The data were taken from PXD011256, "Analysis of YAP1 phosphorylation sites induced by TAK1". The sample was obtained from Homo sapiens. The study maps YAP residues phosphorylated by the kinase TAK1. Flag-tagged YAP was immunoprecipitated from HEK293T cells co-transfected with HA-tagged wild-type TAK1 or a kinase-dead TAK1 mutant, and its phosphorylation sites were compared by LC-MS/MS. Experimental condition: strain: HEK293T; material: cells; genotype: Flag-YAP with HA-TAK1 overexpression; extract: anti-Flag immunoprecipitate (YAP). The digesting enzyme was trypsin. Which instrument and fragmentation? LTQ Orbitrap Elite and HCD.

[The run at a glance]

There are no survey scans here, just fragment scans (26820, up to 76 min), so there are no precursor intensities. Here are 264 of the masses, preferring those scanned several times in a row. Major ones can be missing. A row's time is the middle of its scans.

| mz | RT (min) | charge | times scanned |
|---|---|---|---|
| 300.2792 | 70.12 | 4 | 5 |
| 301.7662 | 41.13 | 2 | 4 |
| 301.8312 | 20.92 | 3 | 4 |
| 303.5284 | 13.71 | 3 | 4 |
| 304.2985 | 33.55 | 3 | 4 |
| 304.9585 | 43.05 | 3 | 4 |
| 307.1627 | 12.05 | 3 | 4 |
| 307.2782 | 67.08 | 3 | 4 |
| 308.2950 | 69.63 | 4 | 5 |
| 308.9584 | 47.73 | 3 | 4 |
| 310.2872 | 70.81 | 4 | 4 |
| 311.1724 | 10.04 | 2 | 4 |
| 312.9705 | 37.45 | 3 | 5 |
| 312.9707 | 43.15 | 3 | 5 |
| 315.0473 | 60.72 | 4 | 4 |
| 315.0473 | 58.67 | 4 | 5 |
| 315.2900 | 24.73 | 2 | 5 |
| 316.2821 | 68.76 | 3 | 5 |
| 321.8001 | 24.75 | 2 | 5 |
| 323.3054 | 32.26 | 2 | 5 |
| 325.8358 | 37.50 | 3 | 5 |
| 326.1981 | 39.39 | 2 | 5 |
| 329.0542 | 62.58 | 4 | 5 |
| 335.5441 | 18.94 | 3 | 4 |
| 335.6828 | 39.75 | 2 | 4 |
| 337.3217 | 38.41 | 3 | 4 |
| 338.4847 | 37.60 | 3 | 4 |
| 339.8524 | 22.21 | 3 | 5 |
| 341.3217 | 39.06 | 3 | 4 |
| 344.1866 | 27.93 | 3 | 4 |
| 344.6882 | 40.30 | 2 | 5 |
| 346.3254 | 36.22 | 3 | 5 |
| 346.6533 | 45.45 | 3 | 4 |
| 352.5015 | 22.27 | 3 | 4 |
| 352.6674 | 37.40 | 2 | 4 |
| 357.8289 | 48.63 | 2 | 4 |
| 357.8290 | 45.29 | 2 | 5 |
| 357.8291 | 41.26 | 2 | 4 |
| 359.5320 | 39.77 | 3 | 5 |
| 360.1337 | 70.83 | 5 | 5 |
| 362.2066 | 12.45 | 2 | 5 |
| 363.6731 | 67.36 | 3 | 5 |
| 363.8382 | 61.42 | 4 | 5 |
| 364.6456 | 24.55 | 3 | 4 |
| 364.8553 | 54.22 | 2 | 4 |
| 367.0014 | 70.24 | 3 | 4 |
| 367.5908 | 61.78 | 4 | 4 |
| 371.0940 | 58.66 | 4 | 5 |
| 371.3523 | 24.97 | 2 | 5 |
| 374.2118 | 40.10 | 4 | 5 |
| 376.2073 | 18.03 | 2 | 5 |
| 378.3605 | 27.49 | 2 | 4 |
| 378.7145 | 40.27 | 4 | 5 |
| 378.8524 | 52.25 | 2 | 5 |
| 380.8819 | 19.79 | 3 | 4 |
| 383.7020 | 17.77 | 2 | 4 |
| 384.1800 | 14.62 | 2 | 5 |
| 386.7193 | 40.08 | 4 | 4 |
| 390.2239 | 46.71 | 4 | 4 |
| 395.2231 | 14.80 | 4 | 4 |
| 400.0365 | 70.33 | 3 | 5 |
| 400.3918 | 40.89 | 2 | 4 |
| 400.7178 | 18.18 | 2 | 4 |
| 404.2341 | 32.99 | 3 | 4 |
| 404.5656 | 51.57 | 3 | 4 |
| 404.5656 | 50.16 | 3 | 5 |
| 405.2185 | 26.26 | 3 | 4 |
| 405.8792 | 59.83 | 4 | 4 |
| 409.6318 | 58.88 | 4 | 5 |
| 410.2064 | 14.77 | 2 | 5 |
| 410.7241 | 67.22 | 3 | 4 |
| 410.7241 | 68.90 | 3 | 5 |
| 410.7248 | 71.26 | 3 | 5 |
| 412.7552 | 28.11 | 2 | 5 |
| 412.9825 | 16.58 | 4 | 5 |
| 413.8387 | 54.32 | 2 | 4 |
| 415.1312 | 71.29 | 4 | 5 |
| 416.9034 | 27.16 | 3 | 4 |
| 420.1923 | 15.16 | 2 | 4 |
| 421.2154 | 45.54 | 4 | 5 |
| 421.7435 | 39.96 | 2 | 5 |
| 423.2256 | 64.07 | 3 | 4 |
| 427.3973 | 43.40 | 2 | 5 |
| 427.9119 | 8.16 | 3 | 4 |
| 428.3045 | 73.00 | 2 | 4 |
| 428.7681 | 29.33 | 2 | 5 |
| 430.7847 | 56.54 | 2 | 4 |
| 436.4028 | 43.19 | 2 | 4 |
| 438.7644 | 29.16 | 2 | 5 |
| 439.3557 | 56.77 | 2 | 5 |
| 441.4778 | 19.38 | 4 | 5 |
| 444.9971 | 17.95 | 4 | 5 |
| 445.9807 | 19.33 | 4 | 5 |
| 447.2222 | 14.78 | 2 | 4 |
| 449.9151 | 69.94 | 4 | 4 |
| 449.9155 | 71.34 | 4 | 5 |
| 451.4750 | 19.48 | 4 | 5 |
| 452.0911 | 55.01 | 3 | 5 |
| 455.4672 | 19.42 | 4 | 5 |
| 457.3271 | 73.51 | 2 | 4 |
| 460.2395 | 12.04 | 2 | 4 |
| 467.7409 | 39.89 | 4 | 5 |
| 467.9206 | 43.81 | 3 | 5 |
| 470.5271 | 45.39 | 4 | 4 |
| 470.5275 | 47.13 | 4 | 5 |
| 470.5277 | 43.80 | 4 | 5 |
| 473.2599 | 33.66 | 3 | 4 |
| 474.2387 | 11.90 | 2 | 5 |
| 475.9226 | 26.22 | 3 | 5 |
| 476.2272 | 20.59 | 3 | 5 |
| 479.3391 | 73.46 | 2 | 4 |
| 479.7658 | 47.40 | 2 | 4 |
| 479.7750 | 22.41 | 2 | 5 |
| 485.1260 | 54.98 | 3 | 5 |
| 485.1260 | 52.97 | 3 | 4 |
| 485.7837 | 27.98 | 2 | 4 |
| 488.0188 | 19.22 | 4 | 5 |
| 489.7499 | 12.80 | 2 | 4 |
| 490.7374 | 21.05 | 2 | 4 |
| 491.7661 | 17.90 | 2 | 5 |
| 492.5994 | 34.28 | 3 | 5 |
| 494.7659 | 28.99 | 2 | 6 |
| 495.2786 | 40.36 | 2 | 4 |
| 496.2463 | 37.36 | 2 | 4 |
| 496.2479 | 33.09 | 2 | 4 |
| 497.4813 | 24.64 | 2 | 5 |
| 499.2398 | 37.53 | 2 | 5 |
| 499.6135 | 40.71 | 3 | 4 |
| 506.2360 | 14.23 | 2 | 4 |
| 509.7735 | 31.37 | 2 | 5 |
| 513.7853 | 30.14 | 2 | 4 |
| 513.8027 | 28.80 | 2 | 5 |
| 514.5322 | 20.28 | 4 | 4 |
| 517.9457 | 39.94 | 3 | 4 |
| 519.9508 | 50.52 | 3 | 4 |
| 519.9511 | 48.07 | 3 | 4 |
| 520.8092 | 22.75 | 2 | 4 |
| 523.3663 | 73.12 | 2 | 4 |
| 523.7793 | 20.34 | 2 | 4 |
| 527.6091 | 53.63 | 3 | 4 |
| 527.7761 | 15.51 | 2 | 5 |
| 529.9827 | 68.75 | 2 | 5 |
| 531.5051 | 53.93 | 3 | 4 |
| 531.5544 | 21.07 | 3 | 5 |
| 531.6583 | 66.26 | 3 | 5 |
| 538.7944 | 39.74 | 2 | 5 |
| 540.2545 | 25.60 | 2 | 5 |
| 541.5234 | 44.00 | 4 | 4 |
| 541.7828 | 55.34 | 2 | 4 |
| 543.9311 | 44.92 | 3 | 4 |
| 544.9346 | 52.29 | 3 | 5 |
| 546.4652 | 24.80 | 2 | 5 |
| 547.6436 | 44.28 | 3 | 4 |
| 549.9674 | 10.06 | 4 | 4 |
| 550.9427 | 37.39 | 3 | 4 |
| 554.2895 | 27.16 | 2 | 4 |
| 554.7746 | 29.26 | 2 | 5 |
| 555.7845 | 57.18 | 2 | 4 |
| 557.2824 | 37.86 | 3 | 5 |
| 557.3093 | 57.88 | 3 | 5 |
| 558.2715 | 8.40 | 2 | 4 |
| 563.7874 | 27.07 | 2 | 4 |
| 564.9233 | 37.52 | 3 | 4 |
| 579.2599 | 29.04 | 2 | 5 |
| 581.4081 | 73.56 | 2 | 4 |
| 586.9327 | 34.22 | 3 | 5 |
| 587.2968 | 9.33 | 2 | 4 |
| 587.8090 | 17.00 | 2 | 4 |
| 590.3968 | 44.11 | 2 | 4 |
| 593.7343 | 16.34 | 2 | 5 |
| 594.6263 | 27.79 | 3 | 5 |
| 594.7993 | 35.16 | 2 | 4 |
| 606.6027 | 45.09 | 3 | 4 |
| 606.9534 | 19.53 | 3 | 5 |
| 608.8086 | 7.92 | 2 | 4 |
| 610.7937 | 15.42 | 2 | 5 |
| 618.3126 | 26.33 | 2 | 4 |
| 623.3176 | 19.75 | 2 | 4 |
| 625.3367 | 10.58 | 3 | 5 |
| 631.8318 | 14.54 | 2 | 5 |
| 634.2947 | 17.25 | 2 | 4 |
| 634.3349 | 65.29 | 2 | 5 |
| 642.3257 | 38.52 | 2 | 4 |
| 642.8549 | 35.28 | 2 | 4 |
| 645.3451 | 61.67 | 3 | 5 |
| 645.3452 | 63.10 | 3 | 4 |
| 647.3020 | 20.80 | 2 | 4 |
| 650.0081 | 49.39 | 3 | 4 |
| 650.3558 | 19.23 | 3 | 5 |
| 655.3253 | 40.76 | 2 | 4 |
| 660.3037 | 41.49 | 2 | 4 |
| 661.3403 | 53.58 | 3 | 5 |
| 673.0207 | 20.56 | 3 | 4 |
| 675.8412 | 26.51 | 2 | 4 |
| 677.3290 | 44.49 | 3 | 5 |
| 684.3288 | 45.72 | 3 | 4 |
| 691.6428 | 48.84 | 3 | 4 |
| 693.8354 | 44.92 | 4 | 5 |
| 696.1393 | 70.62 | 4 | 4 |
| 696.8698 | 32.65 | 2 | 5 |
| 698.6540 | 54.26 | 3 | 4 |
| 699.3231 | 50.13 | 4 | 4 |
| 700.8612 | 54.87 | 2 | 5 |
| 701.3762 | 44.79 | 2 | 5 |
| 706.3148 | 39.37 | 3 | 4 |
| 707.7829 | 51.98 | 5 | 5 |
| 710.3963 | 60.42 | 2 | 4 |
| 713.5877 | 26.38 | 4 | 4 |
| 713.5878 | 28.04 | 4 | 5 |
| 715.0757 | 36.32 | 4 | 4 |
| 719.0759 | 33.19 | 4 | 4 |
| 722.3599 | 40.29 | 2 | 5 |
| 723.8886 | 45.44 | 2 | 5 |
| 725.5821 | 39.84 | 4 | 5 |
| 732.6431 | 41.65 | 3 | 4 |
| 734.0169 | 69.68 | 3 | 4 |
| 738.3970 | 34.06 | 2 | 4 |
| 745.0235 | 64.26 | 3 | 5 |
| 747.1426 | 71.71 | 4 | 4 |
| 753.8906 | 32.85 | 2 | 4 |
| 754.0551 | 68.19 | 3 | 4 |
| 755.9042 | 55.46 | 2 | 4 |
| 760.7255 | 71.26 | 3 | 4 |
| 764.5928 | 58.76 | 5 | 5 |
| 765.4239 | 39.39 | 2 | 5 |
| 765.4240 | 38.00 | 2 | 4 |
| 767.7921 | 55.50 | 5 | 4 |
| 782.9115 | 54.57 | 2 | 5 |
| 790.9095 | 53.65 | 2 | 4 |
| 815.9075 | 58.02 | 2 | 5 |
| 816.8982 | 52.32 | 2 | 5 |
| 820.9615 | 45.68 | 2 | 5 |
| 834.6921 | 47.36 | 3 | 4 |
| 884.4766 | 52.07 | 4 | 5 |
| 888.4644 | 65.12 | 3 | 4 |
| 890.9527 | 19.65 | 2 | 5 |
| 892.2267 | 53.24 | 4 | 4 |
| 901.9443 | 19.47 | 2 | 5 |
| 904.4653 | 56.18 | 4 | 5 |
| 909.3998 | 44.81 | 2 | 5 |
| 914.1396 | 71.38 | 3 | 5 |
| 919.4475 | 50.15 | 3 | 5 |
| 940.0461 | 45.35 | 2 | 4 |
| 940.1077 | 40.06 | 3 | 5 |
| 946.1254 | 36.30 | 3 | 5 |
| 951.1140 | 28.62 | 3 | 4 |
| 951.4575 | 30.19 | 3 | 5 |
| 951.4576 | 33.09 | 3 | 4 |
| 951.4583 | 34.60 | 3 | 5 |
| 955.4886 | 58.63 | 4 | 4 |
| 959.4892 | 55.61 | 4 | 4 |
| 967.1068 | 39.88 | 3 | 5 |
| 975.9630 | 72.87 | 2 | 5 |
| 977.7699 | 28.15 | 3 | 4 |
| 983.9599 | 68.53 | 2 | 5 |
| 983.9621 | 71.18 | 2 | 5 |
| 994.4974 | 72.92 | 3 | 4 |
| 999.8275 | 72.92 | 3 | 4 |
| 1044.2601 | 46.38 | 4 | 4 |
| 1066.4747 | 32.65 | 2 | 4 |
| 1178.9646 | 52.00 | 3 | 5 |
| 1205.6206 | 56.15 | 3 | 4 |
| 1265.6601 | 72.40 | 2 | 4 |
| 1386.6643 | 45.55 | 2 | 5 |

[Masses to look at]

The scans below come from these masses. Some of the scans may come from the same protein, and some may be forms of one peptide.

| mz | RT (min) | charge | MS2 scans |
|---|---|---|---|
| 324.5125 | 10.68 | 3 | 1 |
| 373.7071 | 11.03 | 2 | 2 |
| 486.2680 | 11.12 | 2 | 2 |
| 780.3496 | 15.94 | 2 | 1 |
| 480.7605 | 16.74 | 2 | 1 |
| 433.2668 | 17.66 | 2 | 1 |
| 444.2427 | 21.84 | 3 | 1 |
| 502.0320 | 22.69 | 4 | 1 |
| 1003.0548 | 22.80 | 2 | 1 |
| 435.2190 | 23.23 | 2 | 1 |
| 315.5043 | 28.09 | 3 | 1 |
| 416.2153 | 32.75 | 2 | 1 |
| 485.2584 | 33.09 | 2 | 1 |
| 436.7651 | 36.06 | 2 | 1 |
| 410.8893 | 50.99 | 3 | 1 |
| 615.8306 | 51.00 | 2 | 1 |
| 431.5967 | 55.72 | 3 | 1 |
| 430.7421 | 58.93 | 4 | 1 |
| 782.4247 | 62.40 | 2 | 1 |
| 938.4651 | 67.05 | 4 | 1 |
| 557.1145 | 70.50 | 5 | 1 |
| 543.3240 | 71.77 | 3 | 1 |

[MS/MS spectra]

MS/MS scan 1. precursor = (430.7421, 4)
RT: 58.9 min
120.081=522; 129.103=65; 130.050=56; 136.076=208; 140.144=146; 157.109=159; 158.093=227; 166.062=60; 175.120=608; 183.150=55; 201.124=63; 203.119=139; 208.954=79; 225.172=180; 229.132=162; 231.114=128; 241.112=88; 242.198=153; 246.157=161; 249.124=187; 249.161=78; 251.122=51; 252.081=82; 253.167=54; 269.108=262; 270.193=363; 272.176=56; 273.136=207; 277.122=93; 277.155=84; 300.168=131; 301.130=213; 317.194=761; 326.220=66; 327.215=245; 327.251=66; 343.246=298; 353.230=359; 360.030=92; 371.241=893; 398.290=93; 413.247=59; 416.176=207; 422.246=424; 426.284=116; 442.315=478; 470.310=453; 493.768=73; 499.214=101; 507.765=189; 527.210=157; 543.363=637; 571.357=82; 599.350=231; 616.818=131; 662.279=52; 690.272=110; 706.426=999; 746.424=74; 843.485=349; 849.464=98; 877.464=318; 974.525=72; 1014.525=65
Matched peaks: y6 (706.43); b3 (371.24); y3 (317.19); y5 (543.36); y1 (175.12); imm. F (120.08); a4 (442.32); b4 (470.31); y7(2+) (422.25); b2 (270.19); b3-H2O (353.23); y7 (843.49); b7 (877.46); a3 (343.25); int. MH (269.11); b5 (599.35); y1-NH3 (158.09); int. HY (301.13); imm. Y (136.08); int. HY-CO (273.14); int. FMH (416.18); b8(2+) (507.77); y2-NH3 (229.13); y2 (246.16); y1-H2O (157.11); a2 (242.20); y10-H2O(2+) (616.82); y3-NH3 (300.17); a7 (849.46); int. MH-CO (241.11); int. YI (277.16); a5 (571.36); int. YI-CO (249.16); b6 (746.42); y8 (974.53); b8 (1014.53); int. TV (201.12); y4-NH3 (413.25); b2-NH3 (253.17)
Interpretation: RLTVEFMHYIIAAR - 0.99
Source protein: Pescadillo homolog (PES1, O00541)

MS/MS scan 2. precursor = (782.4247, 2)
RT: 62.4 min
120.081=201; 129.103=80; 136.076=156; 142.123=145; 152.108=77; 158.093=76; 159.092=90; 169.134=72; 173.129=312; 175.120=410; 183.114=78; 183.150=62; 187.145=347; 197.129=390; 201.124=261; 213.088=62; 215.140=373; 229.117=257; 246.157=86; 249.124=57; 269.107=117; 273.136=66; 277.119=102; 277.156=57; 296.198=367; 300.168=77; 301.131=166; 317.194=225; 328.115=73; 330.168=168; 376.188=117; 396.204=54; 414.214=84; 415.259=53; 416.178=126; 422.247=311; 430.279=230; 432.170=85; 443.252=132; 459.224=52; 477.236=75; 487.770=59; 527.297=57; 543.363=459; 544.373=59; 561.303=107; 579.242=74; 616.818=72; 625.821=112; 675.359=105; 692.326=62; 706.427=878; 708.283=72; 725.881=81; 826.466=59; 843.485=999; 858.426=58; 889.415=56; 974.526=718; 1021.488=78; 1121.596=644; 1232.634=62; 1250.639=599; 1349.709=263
Against scan 1, this peptide measures about 156.10 Da lighter. Recurring here: that scan's y1, y2, y3, y5, y6, y7, y7(2+) and y8. Moved by the same mass: that scan's b3 to 215.14 (b2 here), b5 to 443.25 (b4 here), b8 to 858.43 (b7 here).
Matched peaks: y7 (843.49); y6 (706.43); y8 (974.53); y9 (1121.60); y10 (1250.64); y5 (543.36); y1 (175.12); b2-H2O (197.13); b2 (215.14); b3-H2O (296.20); a2 (187.15); int. TV-CO (173.13); y7(2+) (422.25); y11 (1349.71); int. TV (201.12); int. VE (229.12); y4 (430.28); y3 (317.19); imm. F (120.08); int. TVE (330.17); int. HY (301.13); imm. Y (136.08); b4 (443.25); int. FMH (416.18); int. MH (269.11); int. VEF (376.19); y10(2+) (625.82); y9(2+) (561.30); y11(2+) (675.36); int. EF (277.12); y2 (246.16); int. MHY (432.17); int. HYI (414.21); y12(2+) (725.88); b8 (1021.49); int. TV-H2O (183.11); y3-NH3 (300.17); y1-NH3 (158.09); int. TVEF (477.24); int. FMHY (579.24); y10-H2O(2+) (616.82); int. HY-CO (273.14); y10-H2O (1232.63); y7-NH3 (826.47); y8(2+) (487.77); b7 (858.43); int. HYII (527.30); int. YI (277.16); int. EF-CO (249.12); a4 (415.26)
Interpretation: LTVEFMHYIIAAR - 0.99
Source protein: Pescadillo homolog (PES1, O00541)

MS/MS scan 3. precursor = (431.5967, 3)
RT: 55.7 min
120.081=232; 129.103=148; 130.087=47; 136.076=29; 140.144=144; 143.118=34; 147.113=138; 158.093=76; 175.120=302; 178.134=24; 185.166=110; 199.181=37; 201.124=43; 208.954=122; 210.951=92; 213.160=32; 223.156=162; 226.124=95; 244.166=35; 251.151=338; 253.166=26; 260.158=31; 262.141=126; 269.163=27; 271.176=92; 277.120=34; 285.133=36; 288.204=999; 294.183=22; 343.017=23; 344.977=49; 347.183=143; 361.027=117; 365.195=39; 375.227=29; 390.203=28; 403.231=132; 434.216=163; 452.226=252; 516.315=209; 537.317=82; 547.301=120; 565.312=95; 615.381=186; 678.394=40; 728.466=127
Matched peaks: y2 (288.20); b2 (251.15); y1 (175.12); b4 (452.23); y4 (516.32); y5 (615.38); b4-H2O (434.22); a2 (223.16); b3-H2O (347.18); y3 (403.23); y6 (728.47); b5-H2O (547.30); int. LV-CO (185.17); b5 (565.31); y2-NH3 (271.18); a5 (537.32); y1-NH3 (158.09); int. SI (201.12); b6 (678.39); b3 (365.20); int. LV (213.16)
Interpretation: HLNSILVLDLR - 0.99
Source protein: Leucine-rich repeat-containing protein 40 (LRRC40, Q9H9A6)

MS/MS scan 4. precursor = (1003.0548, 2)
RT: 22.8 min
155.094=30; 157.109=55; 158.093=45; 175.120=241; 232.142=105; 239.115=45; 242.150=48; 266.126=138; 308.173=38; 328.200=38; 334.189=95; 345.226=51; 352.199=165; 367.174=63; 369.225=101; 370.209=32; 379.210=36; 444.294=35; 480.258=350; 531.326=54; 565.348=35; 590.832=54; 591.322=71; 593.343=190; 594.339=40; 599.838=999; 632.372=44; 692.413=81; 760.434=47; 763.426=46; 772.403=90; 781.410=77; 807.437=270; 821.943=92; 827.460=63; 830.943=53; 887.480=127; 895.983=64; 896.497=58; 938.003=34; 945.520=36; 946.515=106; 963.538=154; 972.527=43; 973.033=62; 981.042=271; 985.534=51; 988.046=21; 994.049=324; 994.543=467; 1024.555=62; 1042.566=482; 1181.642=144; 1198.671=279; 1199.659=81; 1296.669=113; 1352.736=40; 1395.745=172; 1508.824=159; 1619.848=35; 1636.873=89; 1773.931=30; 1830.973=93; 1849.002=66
Matched peaks: y11(2+) (599.84); y10 (1042.57); parent-NH3(2+) (994.54); b4 (480.26); parent-H2O(2+) (994.05); y11 (1198.67); b7 (807.44); y1 (175.12); b5 (593.34); y13-NH3 (1395.75); b3 (352.20); y14-NH3 (1508.82); b8 (963.54); y11-NH3 (1181.64); int. HQ (266.13); b16(2+) (887.48); y12-NH3 (1296.67); y17(2+) (946.52); y2 (232.14); b3-H2O (334.19); b17 (1830.97); b15-H2O(2+) (821.94); b14-H2O(2+) (772.40); y15-NH3 (1636.87); b6 (692.41); b14(2+) (781.41); y11-NH3(2+) (591.32); y16(2+) (895.98); int. THQ (367.17); y15(2+) (827.46); y10-H2O (1024.56); y1-H2O (157.11); y11-H2O(2+) (590.83); y5 (531.33); b15(2+) (830.94); y3 (345.23); int. QI (242.15); y7 (760.43); y14(2+) (763.43); int. TH (239.12); y1-NH3 (158.09); y6 (632.37); y3-NH3 (328.20); y9 (945.52); int. HQI (379.21); y4 (444.29); a5 (565.35); y17-NH3(2+) (938.00)
Interpretation: ITHQIVDRPGQQTSVIGR - 0.99
Source protein: Pescadillo homolog (PES1, O00541)

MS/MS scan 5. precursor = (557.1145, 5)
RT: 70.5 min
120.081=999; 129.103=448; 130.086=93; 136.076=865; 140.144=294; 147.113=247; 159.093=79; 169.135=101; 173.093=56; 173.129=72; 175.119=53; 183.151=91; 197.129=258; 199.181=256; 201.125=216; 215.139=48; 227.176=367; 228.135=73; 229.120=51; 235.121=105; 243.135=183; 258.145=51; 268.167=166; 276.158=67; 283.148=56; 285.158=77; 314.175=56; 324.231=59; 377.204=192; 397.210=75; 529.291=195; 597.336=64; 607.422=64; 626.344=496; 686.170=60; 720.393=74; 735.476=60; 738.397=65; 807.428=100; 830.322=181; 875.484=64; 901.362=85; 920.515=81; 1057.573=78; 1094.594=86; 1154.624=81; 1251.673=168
Matched peaks: imm. F (120.08); imm. Y (136.08); y11(2+) (626.34); y1-H2O (129.10); b2 (227.18); int. PV (197.13); a2 (199.18); y1 (147.11); int. LS (201.13); y9(2+) (529.29); y3 (377.20); y11 (1251.67); int. PVA (268.17); int. PH (235.12); int. PV-CO (169.14); y7 (807.43); y1-NH3 (130.09); y10 (1154.62); y8 (920.52); y9 (1057.57); int. GVQ (285.16); int. PVAE (397.21); y6 (720.39); int. VQ (228.14); int. LS-CO (173.13); y2 (276.16); y13-NH3(2+) (738.40); b6 (607.42); int. LLP (324.23); y2-H2O (258.15)
Interpretation: LLLPVAEYFSGVQLPPHLSPFVTEK - 0.90
Source protein: Pescadillo homolog (PES1, O00541)

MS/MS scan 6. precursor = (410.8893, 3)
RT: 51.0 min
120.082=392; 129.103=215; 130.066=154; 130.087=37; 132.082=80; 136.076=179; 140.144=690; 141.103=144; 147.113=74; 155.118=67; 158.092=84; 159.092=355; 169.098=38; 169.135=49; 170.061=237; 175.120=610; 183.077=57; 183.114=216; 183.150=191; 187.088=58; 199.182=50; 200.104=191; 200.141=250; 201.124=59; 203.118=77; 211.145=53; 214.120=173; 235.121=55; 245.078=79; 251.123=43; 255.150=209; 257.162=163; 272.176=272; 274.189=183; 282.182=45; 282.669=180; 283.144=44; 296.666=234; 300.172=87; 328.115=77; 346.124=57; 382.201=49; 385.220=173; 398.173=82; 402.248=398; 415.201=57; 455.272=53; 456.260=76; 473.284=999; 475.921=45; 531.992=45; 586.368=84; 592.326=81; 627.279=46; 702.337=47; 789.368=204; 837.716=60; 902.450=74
Matched peaks: y4 (473.28); y1 (175.12); y3 (402.25); imm. W (159.09); a2 (272.18); y2 (274.19); y3-NH3 (385.22); y2-NH3 (257.16); b2 (300.17); y1-NH3 (158.09); y5 (586.37); int. DET-H2O (328.12); y4-NH3 (456.26); b3 (415.20); int. DET (346.12); y4-H2O (455.27); b5-H2O (627.28)
Interpretation: WLDETLAQVR - 0.99
Source protein: Kelch-like protein 8 (KLHL8, Q9P2G9)

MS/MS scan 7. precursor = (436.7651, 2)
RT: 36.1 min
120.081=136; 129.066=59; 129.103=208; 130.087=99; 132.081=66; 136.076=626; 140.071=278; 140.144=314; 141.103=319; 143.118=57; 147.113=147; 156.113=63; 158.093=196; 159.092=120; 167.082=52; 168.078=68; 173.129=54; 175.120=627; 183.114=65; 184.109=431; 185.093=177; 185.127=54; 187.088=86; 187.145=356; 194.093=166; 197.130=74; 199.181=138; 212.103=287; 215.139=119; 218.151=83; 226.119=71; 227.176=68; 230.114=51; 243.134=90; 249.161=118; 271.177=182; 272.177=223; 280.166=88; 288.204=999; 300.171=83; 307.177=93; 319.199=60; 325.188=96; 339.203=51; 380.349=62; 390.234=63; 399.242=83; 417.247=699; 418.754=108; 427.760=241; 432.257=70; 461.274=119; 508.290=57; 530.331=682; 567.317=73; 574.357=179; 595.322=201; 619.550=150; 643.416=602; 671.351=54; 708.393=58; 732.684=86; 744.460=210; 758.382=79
Matched peaks: y2 (288.20); y3 (417.25); y4 (530.33); y1 (175.12); y5 (643.42); int. TL-CO (187.15); b2-H2O (212.10); parent-H2O(2+) (427.76); y6 (744.46); y1-NH3 (158.09); y2-NH3 (271.18); int. LI-CO (199.18); int. TL (215.14); b3-H2O (325.19); int. IE (243.13); int. TL-H2O (197.13); b5-H2O (567.32); int. LI (227.18); b2 (230.11)
Interpretation: QTLIEIR - 0.99
Source protein: Kelch-like protein 8 (KLHL8, Q9P2G9)

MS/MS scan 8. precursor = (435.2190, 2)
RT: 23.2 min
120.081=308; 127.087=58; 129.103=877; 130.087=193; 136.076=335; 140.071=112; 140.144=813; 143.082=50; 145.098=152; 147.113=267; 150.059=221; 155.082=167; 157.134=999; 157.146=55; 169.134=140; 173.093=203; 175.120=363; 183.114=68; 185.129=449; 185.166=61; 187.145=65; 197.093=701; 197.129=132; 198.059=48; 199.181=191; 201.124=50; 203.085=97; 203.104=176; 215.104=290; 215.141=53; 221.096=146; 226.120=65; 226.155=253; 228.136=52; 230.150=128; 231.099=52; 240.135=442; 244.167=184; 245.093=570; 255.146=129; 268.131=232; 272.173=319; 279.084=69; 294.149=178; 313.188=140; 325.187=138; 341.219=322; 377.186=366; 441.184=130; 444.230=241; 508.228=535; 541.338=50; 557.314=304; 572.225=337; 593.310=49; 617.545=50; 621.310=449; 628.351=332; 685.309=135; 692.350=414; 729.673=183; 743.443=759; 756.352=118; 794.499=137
Matched peaks: a2 (157.13); y1-H2O (129.10); y4-CH4SO (508.23); b2 (185.13); y5-CH4SO (621.31); y6-CH4SO (692.35); y3-CH4SO (377.19); y4 (572.23); y1 (147.11); y1-NH3 (130.09); y2 (294.15); y5 (685.31); y3 (441.18); y2-CH4SO (230.15); y6 (756.35)
Interpretation: LAIMM(+15.99)M(+15.99)K - 0.95
Source protein: Pescadillo homolog (PES1, O00541)

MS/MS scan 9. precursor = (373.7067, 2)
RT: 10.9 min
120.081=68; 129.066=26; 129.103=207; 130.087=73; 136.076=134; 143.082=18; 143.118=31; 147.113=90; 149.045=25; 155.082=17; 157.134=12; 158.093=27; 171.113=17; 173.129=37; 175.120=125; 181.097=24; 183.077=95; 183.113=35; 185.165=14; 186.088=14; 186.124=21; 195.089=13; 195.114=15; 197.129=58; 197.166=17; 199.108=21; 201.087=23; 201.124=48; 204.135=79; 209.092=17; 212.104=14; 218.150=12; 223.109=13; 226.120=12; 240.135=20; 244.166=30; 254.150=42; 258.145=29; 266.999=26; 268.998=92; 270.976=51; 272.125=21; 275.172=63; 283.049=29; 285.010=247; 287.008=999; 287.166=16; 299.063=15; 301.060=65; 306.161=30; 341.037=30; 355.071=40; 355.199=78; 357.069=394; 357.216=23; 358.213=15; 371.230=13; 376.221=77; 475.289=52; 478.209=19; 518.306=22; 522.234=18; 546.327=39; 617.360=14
Matched peaks: y1-H2O (129.10); b2-H2O (183.08); y1 (147.11); y2 (204.14); y4 (376.22); y1-NH3 (130.09); y3 (275.17); y5 (475.29); y6 (546.33); y3-NH3 (258.15); b2 (201.09); y2-H2O (186.12); b3 (272.13); y4-H2O (358.21); y7 (617.36)
Interpretation: (+42.01)-SAAVTAGK - 0.95
Source protein: Serine/threonine-protein kinase PLK1 (PLK1, P53350)

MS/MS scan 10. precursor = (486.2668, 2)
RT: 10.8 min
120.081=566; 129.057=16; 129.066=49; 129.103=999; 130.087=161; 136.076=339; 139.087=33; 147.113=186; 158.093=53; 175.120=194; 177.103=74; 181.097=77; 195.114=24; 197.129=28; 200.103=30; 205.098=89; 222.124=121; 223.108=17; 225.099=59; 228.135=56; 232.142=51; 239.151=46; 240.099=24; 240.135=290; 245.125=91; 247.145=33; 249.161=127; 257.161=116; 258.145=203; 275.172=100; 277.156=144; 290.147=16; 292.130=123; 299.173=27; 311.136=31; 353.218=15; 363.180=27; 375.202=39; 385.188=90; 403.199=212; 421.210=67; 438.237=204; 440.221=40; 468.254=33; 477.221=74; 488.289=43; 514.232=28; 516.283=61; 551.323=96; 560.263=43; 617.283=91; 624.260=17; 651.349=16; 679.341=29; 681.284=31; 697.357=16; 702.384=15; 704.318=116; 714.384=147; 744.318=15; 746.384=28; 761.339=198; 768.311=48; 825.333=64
Matched peaks: y1-H2O (129.10); imm. Y (136.08); b2-H2O (240.14); b3-H2O (403.20); y3 (438.24); b2 (258.15); y1 (147.11); y1-NH3 (130.09); y5 (714.38); y2-H2O (257.16); y2 (275.17); y4 (551.32); b3 (421.21); b4-H2O (516.28); int. YLY (440.22); b5-H2O (679.34); b5 (697.36)
Interpretation: EKYLYQK - 0.99
Source protein: Pescadillo homolog (PES1, O00541)
Looks chimeric with: FGSGM(+15.99)NMGR, 2+, precursor 486.71. Ions: y1 (175.12); b2 (205.10); y2 (232.14); b3 (292.13); y3 (363.18); y5 (624.26); y6 (681.28); y7 (768.31); y8 (825.33)

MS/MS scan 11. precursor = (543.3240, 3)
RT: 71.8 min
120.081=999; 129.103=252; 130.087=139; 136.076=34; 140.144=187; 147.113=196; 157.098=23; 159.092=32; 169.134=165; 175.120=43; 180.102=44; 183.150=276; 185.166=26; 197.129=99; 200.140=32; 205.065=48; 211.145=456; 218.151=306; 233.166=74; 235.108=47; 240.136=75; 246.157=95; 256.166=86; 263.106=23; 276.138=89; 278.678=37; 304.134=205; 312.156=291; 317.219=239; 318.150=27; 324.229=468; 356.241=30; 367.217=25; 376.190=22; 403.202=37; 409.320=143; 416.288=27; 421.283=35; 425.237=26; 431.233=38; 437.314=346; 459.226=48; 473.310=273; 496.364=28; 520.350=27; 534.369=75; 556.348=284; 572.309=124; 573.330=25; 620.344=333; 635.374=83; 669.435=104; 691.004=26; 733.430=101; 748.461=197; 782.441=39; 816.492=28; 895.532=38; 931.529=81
Matched peaks: imm. F (120.08); b3 (324.23); b2 (211.15); b4 (437.31); y6 (620.34); y2 (218.15); int. PVD (312.16); y6-CH4SO (556.35); a2 (183.15); y5 (473.31); y1-H2O (129.10); y3 (317.22); int. M(+15.99)GV (304.13); b7 (748.46); y1 (147.11); int. PV-CO (169.13); a4 (409.32); y1-NH3 (130.09); int. PVDFL (572.31); y7-CH4SO (669.44); y7 (733.43); int. PV (197.13); int. GVV (256.17); int. PLLPVD (635.37); y9-CH4SO (931.53); b5 (534.37); int. M(+15.99)G (205.07); int. PVDF (459.23); int. DF-CO (235.11); b8 (895.53); int. M(+15.99)GVV (403.20); int. PLLP (421.28); y2-H2O (200.14); int. LM(+15.99)G (318.15); y4 (416.29); int. PLLPV (520.35); y7(2+) (367.22); int. GV (157.10); int. DF (263.11); int. DFL (376.19)
Interpretation: LPLLPVDFLM(+15.99)GVVAK - 0.99
Source protein: Kelch-like protein 8 (KLHL8, Q9P2G9)

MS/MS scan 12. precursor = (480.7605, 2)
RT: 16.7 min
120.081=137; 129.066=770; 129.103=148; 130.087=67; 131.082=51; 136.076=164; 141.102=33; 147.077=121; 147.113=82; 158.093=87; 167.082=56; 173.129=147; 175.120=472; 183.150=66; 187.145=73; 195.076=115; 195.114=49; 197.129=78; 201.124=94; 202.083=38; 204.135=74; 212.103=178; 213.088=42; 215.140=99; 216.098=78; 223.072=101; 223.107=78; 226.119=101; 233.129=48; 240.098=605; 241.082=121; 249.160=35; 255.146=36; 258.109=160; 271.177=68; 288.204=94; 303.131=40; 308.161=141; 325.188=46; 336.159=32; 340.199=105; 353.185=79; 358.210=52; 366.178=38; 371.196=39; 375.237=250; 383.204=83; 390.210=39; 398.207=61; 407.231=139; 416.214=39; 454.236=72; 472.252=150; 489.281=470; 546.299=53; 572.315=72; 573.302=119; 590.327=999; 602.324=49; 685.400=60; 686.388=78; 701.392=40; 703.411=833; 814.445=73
Matched peaks: y5 (590.33); y6 (703.41); b2-H2O (240.10); y1 (175.12); y4 (489.28); y3 (375.24); b2 (258.11); parent-NH3(2+) (472.25); int. SI-CO (173.13); y7-H2O(2+) (407.23); b2-NH3 (241.08); y5-NH3 (573.30); int. LT (215.14); y2 (288.20); int. SI (201.12); y1-NH3 (158.09); b3-H2O (353.19); int. LT-H2O (197.13); y6-NH3 (686.39); int. TN (216.10); int. LT-CO (187.15); y7-NH3 (814.45); y5-H2O (572.32); b4-H2O (454.24); y2-NH3 (271.18); y6-H2O (685.40); y3-NH3 (358.21); int. TNS (303.13); int. LTNS (416.21); b3 (371.20); int. NS (202.08)
Interpretation: EQLTNSIR - 0.99
Source protein: Afadin- and alpha-actinin-binding protein (SSX2IP, Q9Y2D8)

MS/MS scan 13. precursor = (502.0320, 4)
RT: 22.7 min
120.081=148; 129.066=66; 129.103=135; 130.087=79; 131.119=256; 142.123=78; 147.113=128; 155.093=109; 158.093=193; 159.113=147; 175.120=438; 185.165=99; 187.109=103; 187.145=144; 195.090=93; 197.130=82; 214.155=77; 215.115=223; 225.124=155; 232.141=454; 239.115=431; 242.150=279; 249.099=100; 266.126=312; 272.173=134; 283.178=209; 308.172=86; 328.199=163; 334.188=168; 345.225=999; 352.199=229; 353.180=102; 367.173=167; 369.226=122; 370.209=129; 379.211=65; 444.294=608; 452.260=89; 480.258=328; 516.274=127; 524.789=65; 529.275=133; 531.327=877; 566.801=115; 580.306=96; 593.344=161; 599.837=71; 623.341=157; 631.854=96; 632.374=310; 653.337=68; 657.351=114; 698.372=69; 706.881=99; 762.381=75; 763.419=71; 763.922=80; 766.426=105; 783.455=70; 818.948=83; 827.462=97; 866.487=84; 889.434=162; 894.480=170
The same neutral mass as scan 4, at another charge and at about the same time. The peaks in common include scan 4's y1, y2, y3, y4, y5, y6, y11(2+) and y15(2+).
Matched peaks: y3 (345.23); y5 (531.33); y4 (444.29); y2 (232.14); y1 (175.12); int. TH (239.12); b4 (480.26); int. HQ (266.13); y6 (632.37); int. QI (242.15); b3 (352.20); y2-NH3 (215.12); y1-NH3 (158.09); b3-H2O (334.19); int. THQ (367.17); y3-NH3 (328.20); b5 (593.34); b11(2+) (623.34); int. SV-CO (159.11); a2 (187.15); y12(2+) (657.35); int. SV (187.11); y13(2+) (706.88); y15(2+) (827.46); a4 (452.26); y15-NH3(2+) (818.95); b2-H2O (197.13); int. QI-CO (214.16); y11(2+) (599.84); y13-NH3(2+) (698.37); int. HQI (379.21)
Interpretation: ITHQIVDRPGQQTSVIGR - 0.99
Source protein: Pescadillo homolog (PES1, O00541)

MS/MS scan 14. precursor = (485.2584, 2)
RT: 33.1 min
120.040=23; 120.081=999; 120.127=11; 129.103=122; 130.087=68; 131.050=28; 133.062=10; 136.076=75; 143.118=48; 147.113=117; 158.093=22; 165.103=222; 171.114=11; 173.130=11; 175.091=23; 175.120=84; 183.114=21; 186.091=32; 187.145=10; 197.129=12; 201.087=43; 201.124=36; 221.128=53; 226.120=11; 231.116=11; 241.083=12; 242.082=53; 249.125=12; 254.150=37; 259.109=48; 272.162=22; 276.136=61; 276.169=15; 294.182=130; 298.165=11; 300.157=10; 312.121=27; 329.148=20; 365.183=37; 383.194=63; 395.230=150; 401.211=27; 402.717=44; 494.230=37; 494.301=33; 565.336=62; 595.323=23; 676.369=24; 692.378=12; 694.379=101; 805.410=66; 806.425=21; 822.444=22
Matched peaks: imm. F (120.08); y3 (395.23); y2 (294.18); y1-H2O (129.10); y1 (147.11); y6 (694.38); y1-NH3 (130.09); y7-NH3 (805.41); y5 (565.34); b2 (276.14); int. TF-CO (221.13); b2-NH3 (259.11); int. AV-CO (143.12); y7-H2O(2+) (402.72); int. EA (201.09); int. AVT-H2O (254.15); int. VT (201.12); y4 (494.30); y6-H2O (676.37); int. AVT (272.16); y7 (822.44); int. VT-H2O (183.11); int. QEA (329.15); y2-H2O (276.17); int. TF (249.13); int. AV (171.11); int. TF-H2O (231.12); int. VT-CO (173.13); int. EAV (300.16)
Interpretation: FQEAVTFK - 0.99
Source protein: Zinc finger protein 184 (ZNF184, Q99676) (or a close relative)

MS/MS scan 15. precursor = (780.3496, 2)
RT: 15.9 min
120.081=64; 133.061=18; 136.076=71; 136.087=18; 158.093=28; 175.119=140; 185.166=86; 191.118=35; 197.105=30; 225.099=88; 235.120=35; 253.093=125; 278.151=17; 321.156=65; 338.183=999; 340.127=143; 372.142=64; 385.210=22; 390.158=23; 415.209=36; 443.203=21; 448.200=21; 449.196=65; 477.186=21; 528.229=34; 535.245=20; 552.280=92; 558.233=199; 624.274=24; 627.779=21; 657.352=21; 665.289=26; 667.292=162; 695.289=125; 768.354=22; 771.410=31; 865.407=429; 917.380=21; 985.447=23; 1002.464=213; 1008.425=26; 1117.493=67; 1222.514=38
Matched peaks: y2 (338.18); y7 (865.41); y8 (1002.46); b5 (558.23); a6 (667.29); int. SHD (340.13); y1 (175.12); int. HD (253.09); b6 (695.29); y4 (552.28); int. SH (225.10); imm. Y (136.08); y9 (1117.49); y2-NH3 (321.16); imm. F (120.08); b11 (1222.51); a4 (415.21); int. HP (235.12); a2 (191.12); int. PTDVD (528.23); int. SH-CO (197.11); y1-NH3 (158.09); b9 (1008.43); y8-NH3 (985.45); y6 (768.35); b4 (443.20); int. SHDH (477.19); y10(2+) (627.78); a3 (278.15)
Interpretation: AFSHDHPTDVDYR - 0.99
Source protein: Pescadillo homolog (PES1, O00541)

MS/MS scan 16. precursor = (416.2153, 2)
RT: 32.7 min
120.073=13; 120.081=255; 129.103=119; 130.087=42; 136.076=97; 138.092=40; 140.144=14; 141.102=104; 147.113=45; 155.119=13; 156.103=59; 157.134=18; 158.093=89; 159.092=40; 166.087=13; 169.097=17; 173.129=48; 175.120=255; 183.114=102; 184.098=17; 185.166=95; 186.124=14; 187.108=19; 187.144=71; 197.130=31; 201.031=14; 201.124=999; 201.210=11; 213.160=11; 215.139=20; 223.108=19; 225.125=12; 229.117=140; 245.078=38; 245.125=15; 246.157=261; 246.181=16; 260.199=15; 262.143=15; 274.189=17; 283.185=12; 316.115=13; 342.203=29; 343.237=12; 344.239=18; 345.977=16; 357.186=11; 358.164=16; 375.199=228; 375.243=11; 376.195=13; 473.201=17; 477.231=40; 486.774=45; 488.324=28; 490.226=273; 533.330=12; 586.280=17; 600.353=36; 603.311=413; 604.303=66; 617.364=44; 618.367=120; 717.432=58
Matched peaks: a2 (201.12); y5 (603.31); y4 (490.23); y2 (246.16); y1 (175.12); y3 (375.20); b2 (229.12); y1-NH3 (158.09); int. DE (245.08); b3 (342.20); y4-NH3 (473.20); y6-NH3(2+) (358.16); int. DEA (316.12); y3-H2O (357.19)
Interpretation: VELDEAR - 0.60; or DLLDEAR - 0.10
The fragments do not clearly separate these candidates.

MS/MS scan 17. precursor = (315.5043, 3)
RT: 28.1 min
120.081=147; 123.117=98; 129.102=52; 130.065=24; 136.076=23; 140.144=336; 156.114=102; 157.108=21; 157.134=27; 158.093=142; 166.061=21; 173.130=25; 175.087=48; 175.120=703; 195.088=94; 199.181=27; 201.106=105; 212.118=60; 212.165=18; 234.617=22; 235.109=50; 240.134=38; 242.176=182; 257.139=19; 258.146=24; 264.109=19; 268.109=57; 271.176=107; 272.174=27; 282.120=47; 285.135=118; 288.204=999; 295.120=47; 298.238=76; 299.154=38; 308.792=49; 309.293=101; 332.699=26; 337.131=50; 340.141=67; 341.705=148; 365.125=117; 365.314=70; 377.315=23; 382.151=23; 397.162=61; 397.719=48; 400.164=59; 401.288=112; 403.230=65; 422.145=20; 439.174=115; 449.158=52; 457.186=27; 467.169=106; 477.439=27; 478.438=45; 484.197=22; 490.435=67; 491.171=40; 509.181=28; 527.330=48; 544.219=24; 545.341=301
Matched peaks: y2 (288.20); y1 (175.12); y5 (545.34); y6(2+) (341.71); imm. F (120.08); y1-NH3 (158.09); int. FH (285.14); b4-H2O (439.17); y3 (401.29); y2-NH3 (271.18); int. HG (195.09); b3 (400.16); a2 (235.11); y5-H2O (527.33); int. HGS (282.12); int. GSL-H2O (240.13); b4 (457.19); y6-H2O(2+) (332.70); int. GSL (258.15); b5 (544.22); b3-H2O (382.15); y1-H2O (157.11); int. FH-CO (257.14); int. HGS-H2O (264.11)
Interpretation: DFHGSLLR - 0.99
Source protein: Kelch-like protein 8 (KLHL8, Q9P2G9)

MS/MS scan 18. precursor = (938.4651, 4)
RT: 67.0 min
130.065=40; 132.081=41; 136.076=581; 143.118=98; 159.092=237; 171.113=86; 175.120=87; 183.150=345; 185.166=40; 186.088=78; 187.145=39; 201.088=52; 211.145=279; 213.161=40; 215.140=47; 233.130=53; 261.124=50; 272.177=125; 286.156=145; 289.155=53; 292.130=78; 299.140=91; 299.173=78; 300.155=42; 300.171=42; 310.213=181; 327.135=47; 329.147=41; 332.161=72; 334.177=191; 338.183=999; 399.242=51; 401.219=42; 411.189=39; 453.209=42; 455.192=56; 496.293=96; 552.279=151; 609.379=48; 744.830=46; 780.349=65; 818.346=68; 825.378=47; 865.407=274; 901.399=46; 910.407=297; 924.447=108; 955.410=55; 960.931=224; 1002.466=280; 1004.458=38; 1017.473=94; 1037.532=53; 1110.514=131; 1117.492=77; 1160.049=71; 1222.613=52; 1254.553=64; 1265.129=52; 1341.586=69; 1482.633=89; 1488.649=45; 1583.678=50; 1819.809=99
Against scan 15, this peptide measures about 2191.15 Da heavier. Shared peaks include that scan's y1, y2, y4, y7, y8 and y9.
Matched peaks: y2 (338.18); imm. Y (136.08); int. PI-CO (183.15); y15(2+) (910.41); y8 (1002.47); int. PI (211.15); y7 (865.41); imm. W (159.09); y16(2+) (960.93); b3 (334.18); int. PIV (310.21); y4 (552.28); int. VW (286.16); y18(2+) (1110.51); int. WI-CO (272.18); b8 (924.45); y15 (1819.81); a2 (143.12); int. PIVW (496.29); y17(2+) (1017.47); int. YY-CO (299.14); y1 (175.12); b2 (171.11); int. YQ (292.13); int. GQ (186.09); int. LGQ (299.17); y9 (1117.49); int. PYA (332.16); y19(2+) (1160.05); y11 (1341.59); y13(2+) (780.35); y10 (1254.55); int. YYQ (455.19); b9 (1037.53); int. PY-CO (233.13); int. AE (201.09); b11 (1222.61); int. IVW (399.24); int. PY (261.12); int. PIVWI (609.38); int. IT (215.14); b7 (825.38); int. YY (327.14); y12(2+) (744.83); y15-H2O(2+) (901.40); y12 (1488.65); int. WI (300.17); int. WIT (401.22); y3 (453.21); int. AEV (300.16); int. QAE (329.15); int. VL-CO (185.17); int. VL (213.16); int. IT-CO (187.15)
Interpretation: GIYYQAEVLGQPIVWITPYAFSHDHPTDVDYR - 0.99
Source protein: Pescadillo homolog (PES1, O00541)

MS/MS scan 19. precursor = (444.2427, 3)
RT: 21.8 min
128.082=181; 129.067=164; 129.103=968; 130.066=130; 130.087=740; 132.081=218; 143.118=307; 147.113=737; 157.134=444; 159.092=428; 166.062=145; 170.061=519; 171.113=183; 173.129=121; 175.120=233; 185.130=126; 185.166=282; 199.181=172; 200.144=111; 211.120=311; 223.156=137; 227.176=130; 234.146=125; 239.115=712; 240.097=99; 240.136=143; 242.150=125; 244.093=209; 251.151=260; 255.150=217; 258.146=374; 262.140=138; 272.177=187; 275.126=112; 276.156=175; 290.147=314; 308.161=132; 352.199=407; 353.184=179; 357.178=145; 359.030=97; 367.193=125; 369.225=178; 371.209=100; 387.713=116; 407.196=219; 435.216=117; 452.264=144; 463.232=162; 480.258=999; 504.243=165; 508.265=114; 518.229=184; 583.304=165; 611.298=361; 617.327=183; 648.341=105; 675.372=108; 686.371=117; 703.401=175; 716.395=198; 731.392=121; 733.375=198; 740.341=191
Matched peaks: y1-H2O (129.10); y1-NH3 (130.09); y1 (147.11); imm. W (159.09); y6 (733.38); a2 (272.18); y2 (234.15); y6(2+) (367.19); y4 (508.27); y3 (371.21)
Interpretation: WLLANPQHHSK - 0.90
Source protein: Kelch-like protein 8 (KLHL8, Q9P2G9)

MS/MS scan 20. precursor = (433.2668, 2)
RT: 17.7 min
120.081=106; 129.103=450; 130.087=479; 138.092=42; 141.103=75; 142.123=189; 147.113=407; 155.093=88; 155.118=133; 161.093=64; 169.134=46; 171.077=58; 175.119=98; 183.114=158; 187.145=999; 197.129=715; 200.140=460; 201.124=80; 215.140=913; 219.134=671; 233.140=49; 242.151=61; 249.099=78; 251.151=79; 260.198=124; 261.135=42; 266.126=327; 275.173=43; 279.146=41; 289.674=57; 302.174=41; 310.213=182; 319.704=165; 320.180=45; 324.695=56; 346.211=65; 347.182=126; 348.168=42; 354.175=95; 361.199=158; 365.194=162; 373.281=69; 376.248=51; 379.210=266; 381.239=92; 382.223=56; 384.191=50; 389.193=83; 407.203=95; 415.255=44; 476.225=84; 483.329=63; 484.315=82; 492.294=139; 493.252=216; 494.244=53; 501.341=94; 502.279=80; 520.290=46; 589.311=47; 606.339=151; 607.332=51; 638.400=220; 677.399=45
Matched peaks: y1-NH3 (130.09); a2 (200.14); y1-H2O (129.10); y1 (147.11); int. LHQ (379.21); y5 (638.40); b4 (493.25); y5(2+) (319.70); b3 (365.19); b5 (606.34); int. LHQL (492.29); b3-H2O (347.18); y2 (260.20); y4 (501.34); b4-NH3 (476.23); y4-NH3 (484.32); y3 (373.28); y4-H2O (483.33); y6(2+) (376.25); b5-NH3 (589.31); b3-NH3 (348.17)
Interpretation: NLHQLLK - 0.99
Source protein: Afadin- and alpha-actinin-binding protein (SSX2IP, Q9Y2D8) (or a close relative)

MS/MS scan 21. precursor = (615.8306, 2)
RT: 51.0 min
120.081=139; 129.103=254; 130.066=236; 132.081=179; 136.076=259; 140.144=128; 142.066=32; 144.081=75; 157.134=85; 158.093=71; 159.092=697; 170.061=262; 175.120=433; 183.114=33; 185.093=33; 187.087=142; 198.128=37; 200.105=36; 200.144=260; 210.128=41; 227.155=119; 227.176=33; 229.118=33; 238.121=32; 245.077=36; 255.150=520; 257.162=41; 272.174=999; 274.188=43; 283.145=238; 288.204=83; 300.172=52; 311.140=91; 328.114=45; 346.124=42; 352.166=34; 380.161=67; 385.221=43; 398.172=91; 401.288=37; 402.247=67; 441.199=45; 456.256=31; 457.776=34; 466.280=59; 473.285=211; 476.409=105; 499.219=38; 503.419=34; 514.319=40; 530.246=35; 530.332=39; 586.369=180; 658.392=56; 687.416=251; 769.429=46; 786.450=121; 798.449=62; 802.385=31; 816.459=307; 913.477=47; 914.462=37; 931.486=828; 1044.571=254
The same neutral mass as scan 6, in a different charge state and at about the same time. Shared peaks include scan 6's b2, y1, y2, y3, y4 and y5.
Matched peaks: a2 (272.17); y8 (931.49); imm. W (159.09); y1 (175.12); y7 (816.46); y9 (1044.57); y6 (687.42); y4 (473.29); y5 (586.37); y1-NH3 (158.09); y3 (402.25); y7-H2O (798.45); b2 (300.17); y8-H2O (913.48); int. DET-H2O (328.11); y3-NH3 (385.22); y2 (274.19); int. DET (346.12); y2-NH3 (257.16); y8-NH3 (914.46); int. AQ (200.11); int. DE (245.08); int. LD (229.12); y4-NH3 (456.26)
Interpretation: WLDETLAQVR - 0.99
Source protein: Kelch-like protein 8 (KLHL8, Q9P2G9)

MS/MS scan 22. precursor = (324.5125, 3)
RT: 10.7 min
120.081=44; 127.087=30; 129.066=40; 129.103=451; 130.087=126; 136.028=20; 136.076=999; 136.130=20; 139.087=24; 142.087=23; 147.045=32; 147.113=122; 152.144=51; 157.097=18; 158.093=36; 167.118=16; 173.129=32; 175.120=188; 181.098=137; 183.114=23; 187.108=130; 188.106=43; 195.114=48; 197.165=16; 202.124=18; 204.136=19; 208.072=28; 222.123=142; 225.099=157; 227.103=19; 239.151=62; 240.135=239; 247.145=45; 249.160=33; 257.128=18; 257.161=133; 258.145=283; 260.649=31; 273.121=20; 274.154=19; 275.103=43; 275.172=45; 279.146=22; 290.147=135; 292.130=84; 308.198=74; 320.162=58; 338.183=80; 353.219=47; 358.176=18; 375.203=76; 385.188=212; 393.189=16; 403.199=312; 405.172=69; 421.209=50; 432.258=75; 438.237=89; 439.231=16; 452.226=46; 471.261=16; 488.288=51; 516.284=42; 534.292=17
Same neutral mass as scan 10, in a different charge state and at about the same time. Recurring here: scan 10's b2, b3, y1, y2 and y3.
Matched peaks: imm. Y (136.08); y1-H2O (129.10); b3-H2O (403.20); b2 (258.15); b2-H2O (240.14); y2-H2O (257.16); y1-NH3 (130.09); y1 (147.11); y3 (438.24); int. YQ (292.13); b3 (421.21); y2 (275.17); b4-H2O (516.28); b4 (534.29)
Interpretation: EKYLYQK - 0.95
Source protein: Pescadillo homolog (PES1, O00541)

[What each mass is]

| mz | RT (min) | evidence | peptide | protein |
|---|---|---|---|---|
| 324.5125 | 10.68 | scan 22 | EKYLYQK | PES1 |
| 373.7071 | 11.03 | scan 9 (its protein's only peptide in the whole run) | (+42.01)-SAAVTAGK | PLK1 (rests on one peptide) |
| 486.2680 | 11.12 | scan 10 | EKYLYQK | PES1 |
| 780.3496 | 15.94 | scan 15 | AFSHDHPTDVDYR | PES1 |
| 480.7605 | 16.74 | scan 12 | EQLTNSIR | SSX2IP |
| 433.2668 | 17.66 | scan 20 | NLHQLLK | SSX2IP (or a close relative) |
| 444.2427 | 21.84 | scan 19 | WLLANPQHHSK | KLHL8 |
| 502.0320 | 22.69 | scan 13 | ITHQIVDRPGQQTSVIGR | PES1 |
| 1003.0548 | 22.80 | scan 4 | ITHQIVDRPGQQTSVIGR | PES1 |
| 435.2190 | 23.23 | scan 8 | LAIMM(+15.99)M(+15.99)K | PES1 |
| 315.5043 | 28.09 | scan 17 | DFHGSLLR | KLHL8 |
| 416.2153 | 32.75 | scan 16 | VELDEAR (uncertain) | - |
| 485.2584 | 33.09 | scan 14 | FQEAVTFK | ZNF184 (or a close relative) |
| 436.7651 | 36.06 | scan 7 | QTLIEIR | KLHL8 |
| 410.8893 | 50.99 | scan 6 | WLDETLAQVR | KLHL8 |
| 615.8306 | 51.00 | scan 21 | WLDETLAQVR | KLHL8 |
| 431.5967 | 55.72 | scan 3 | HLNSILVLDLR | LRRC40 |
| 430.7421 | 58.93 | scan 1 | RLTVEFMHYIIAAR | PES1 |
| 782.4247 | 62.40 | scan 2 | LTVEFMHYIIAAR | PES1 |
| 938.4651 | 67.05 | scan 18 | GIYYQAEVLGQPIVWITPYAFSHDHPTDVDYR | PES1 |
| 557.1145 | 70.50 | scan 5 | LLLPVAEYFSGVQLPPHLSPFVTEK | PES1 |
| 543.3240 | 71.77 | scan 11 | LPLLPVDFLM(+15.99)GVVAK | KLHL8 |

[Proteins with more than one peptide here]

- Scans 1, 2, 4, 5, 8, 10, 13, 15, 18 and 22: 8 peptides of Pescadillo homolog (PES1, O00541). These scans cover residues 163-176, 187-218, 373-390, 406-430, 535-541 and 544-550 of its 588 residues.
- Scans 6, 7, 11, 17, 19 and 21: 5 peptides of Kelch-like protein 8 (KLHL8, Q9P2G9). These scans cover residues 52-59, 105-111 and 237-272 of its 620 residues.
- Scans 12 and 20: 2 peptides of Afadin- and alpha-actinin-binding protein (SSX2IP, Q9Y2D8). These scans cover residues 168-174 and 336-343 of its 614 residues. 1 of the peptides could also come from a close relative.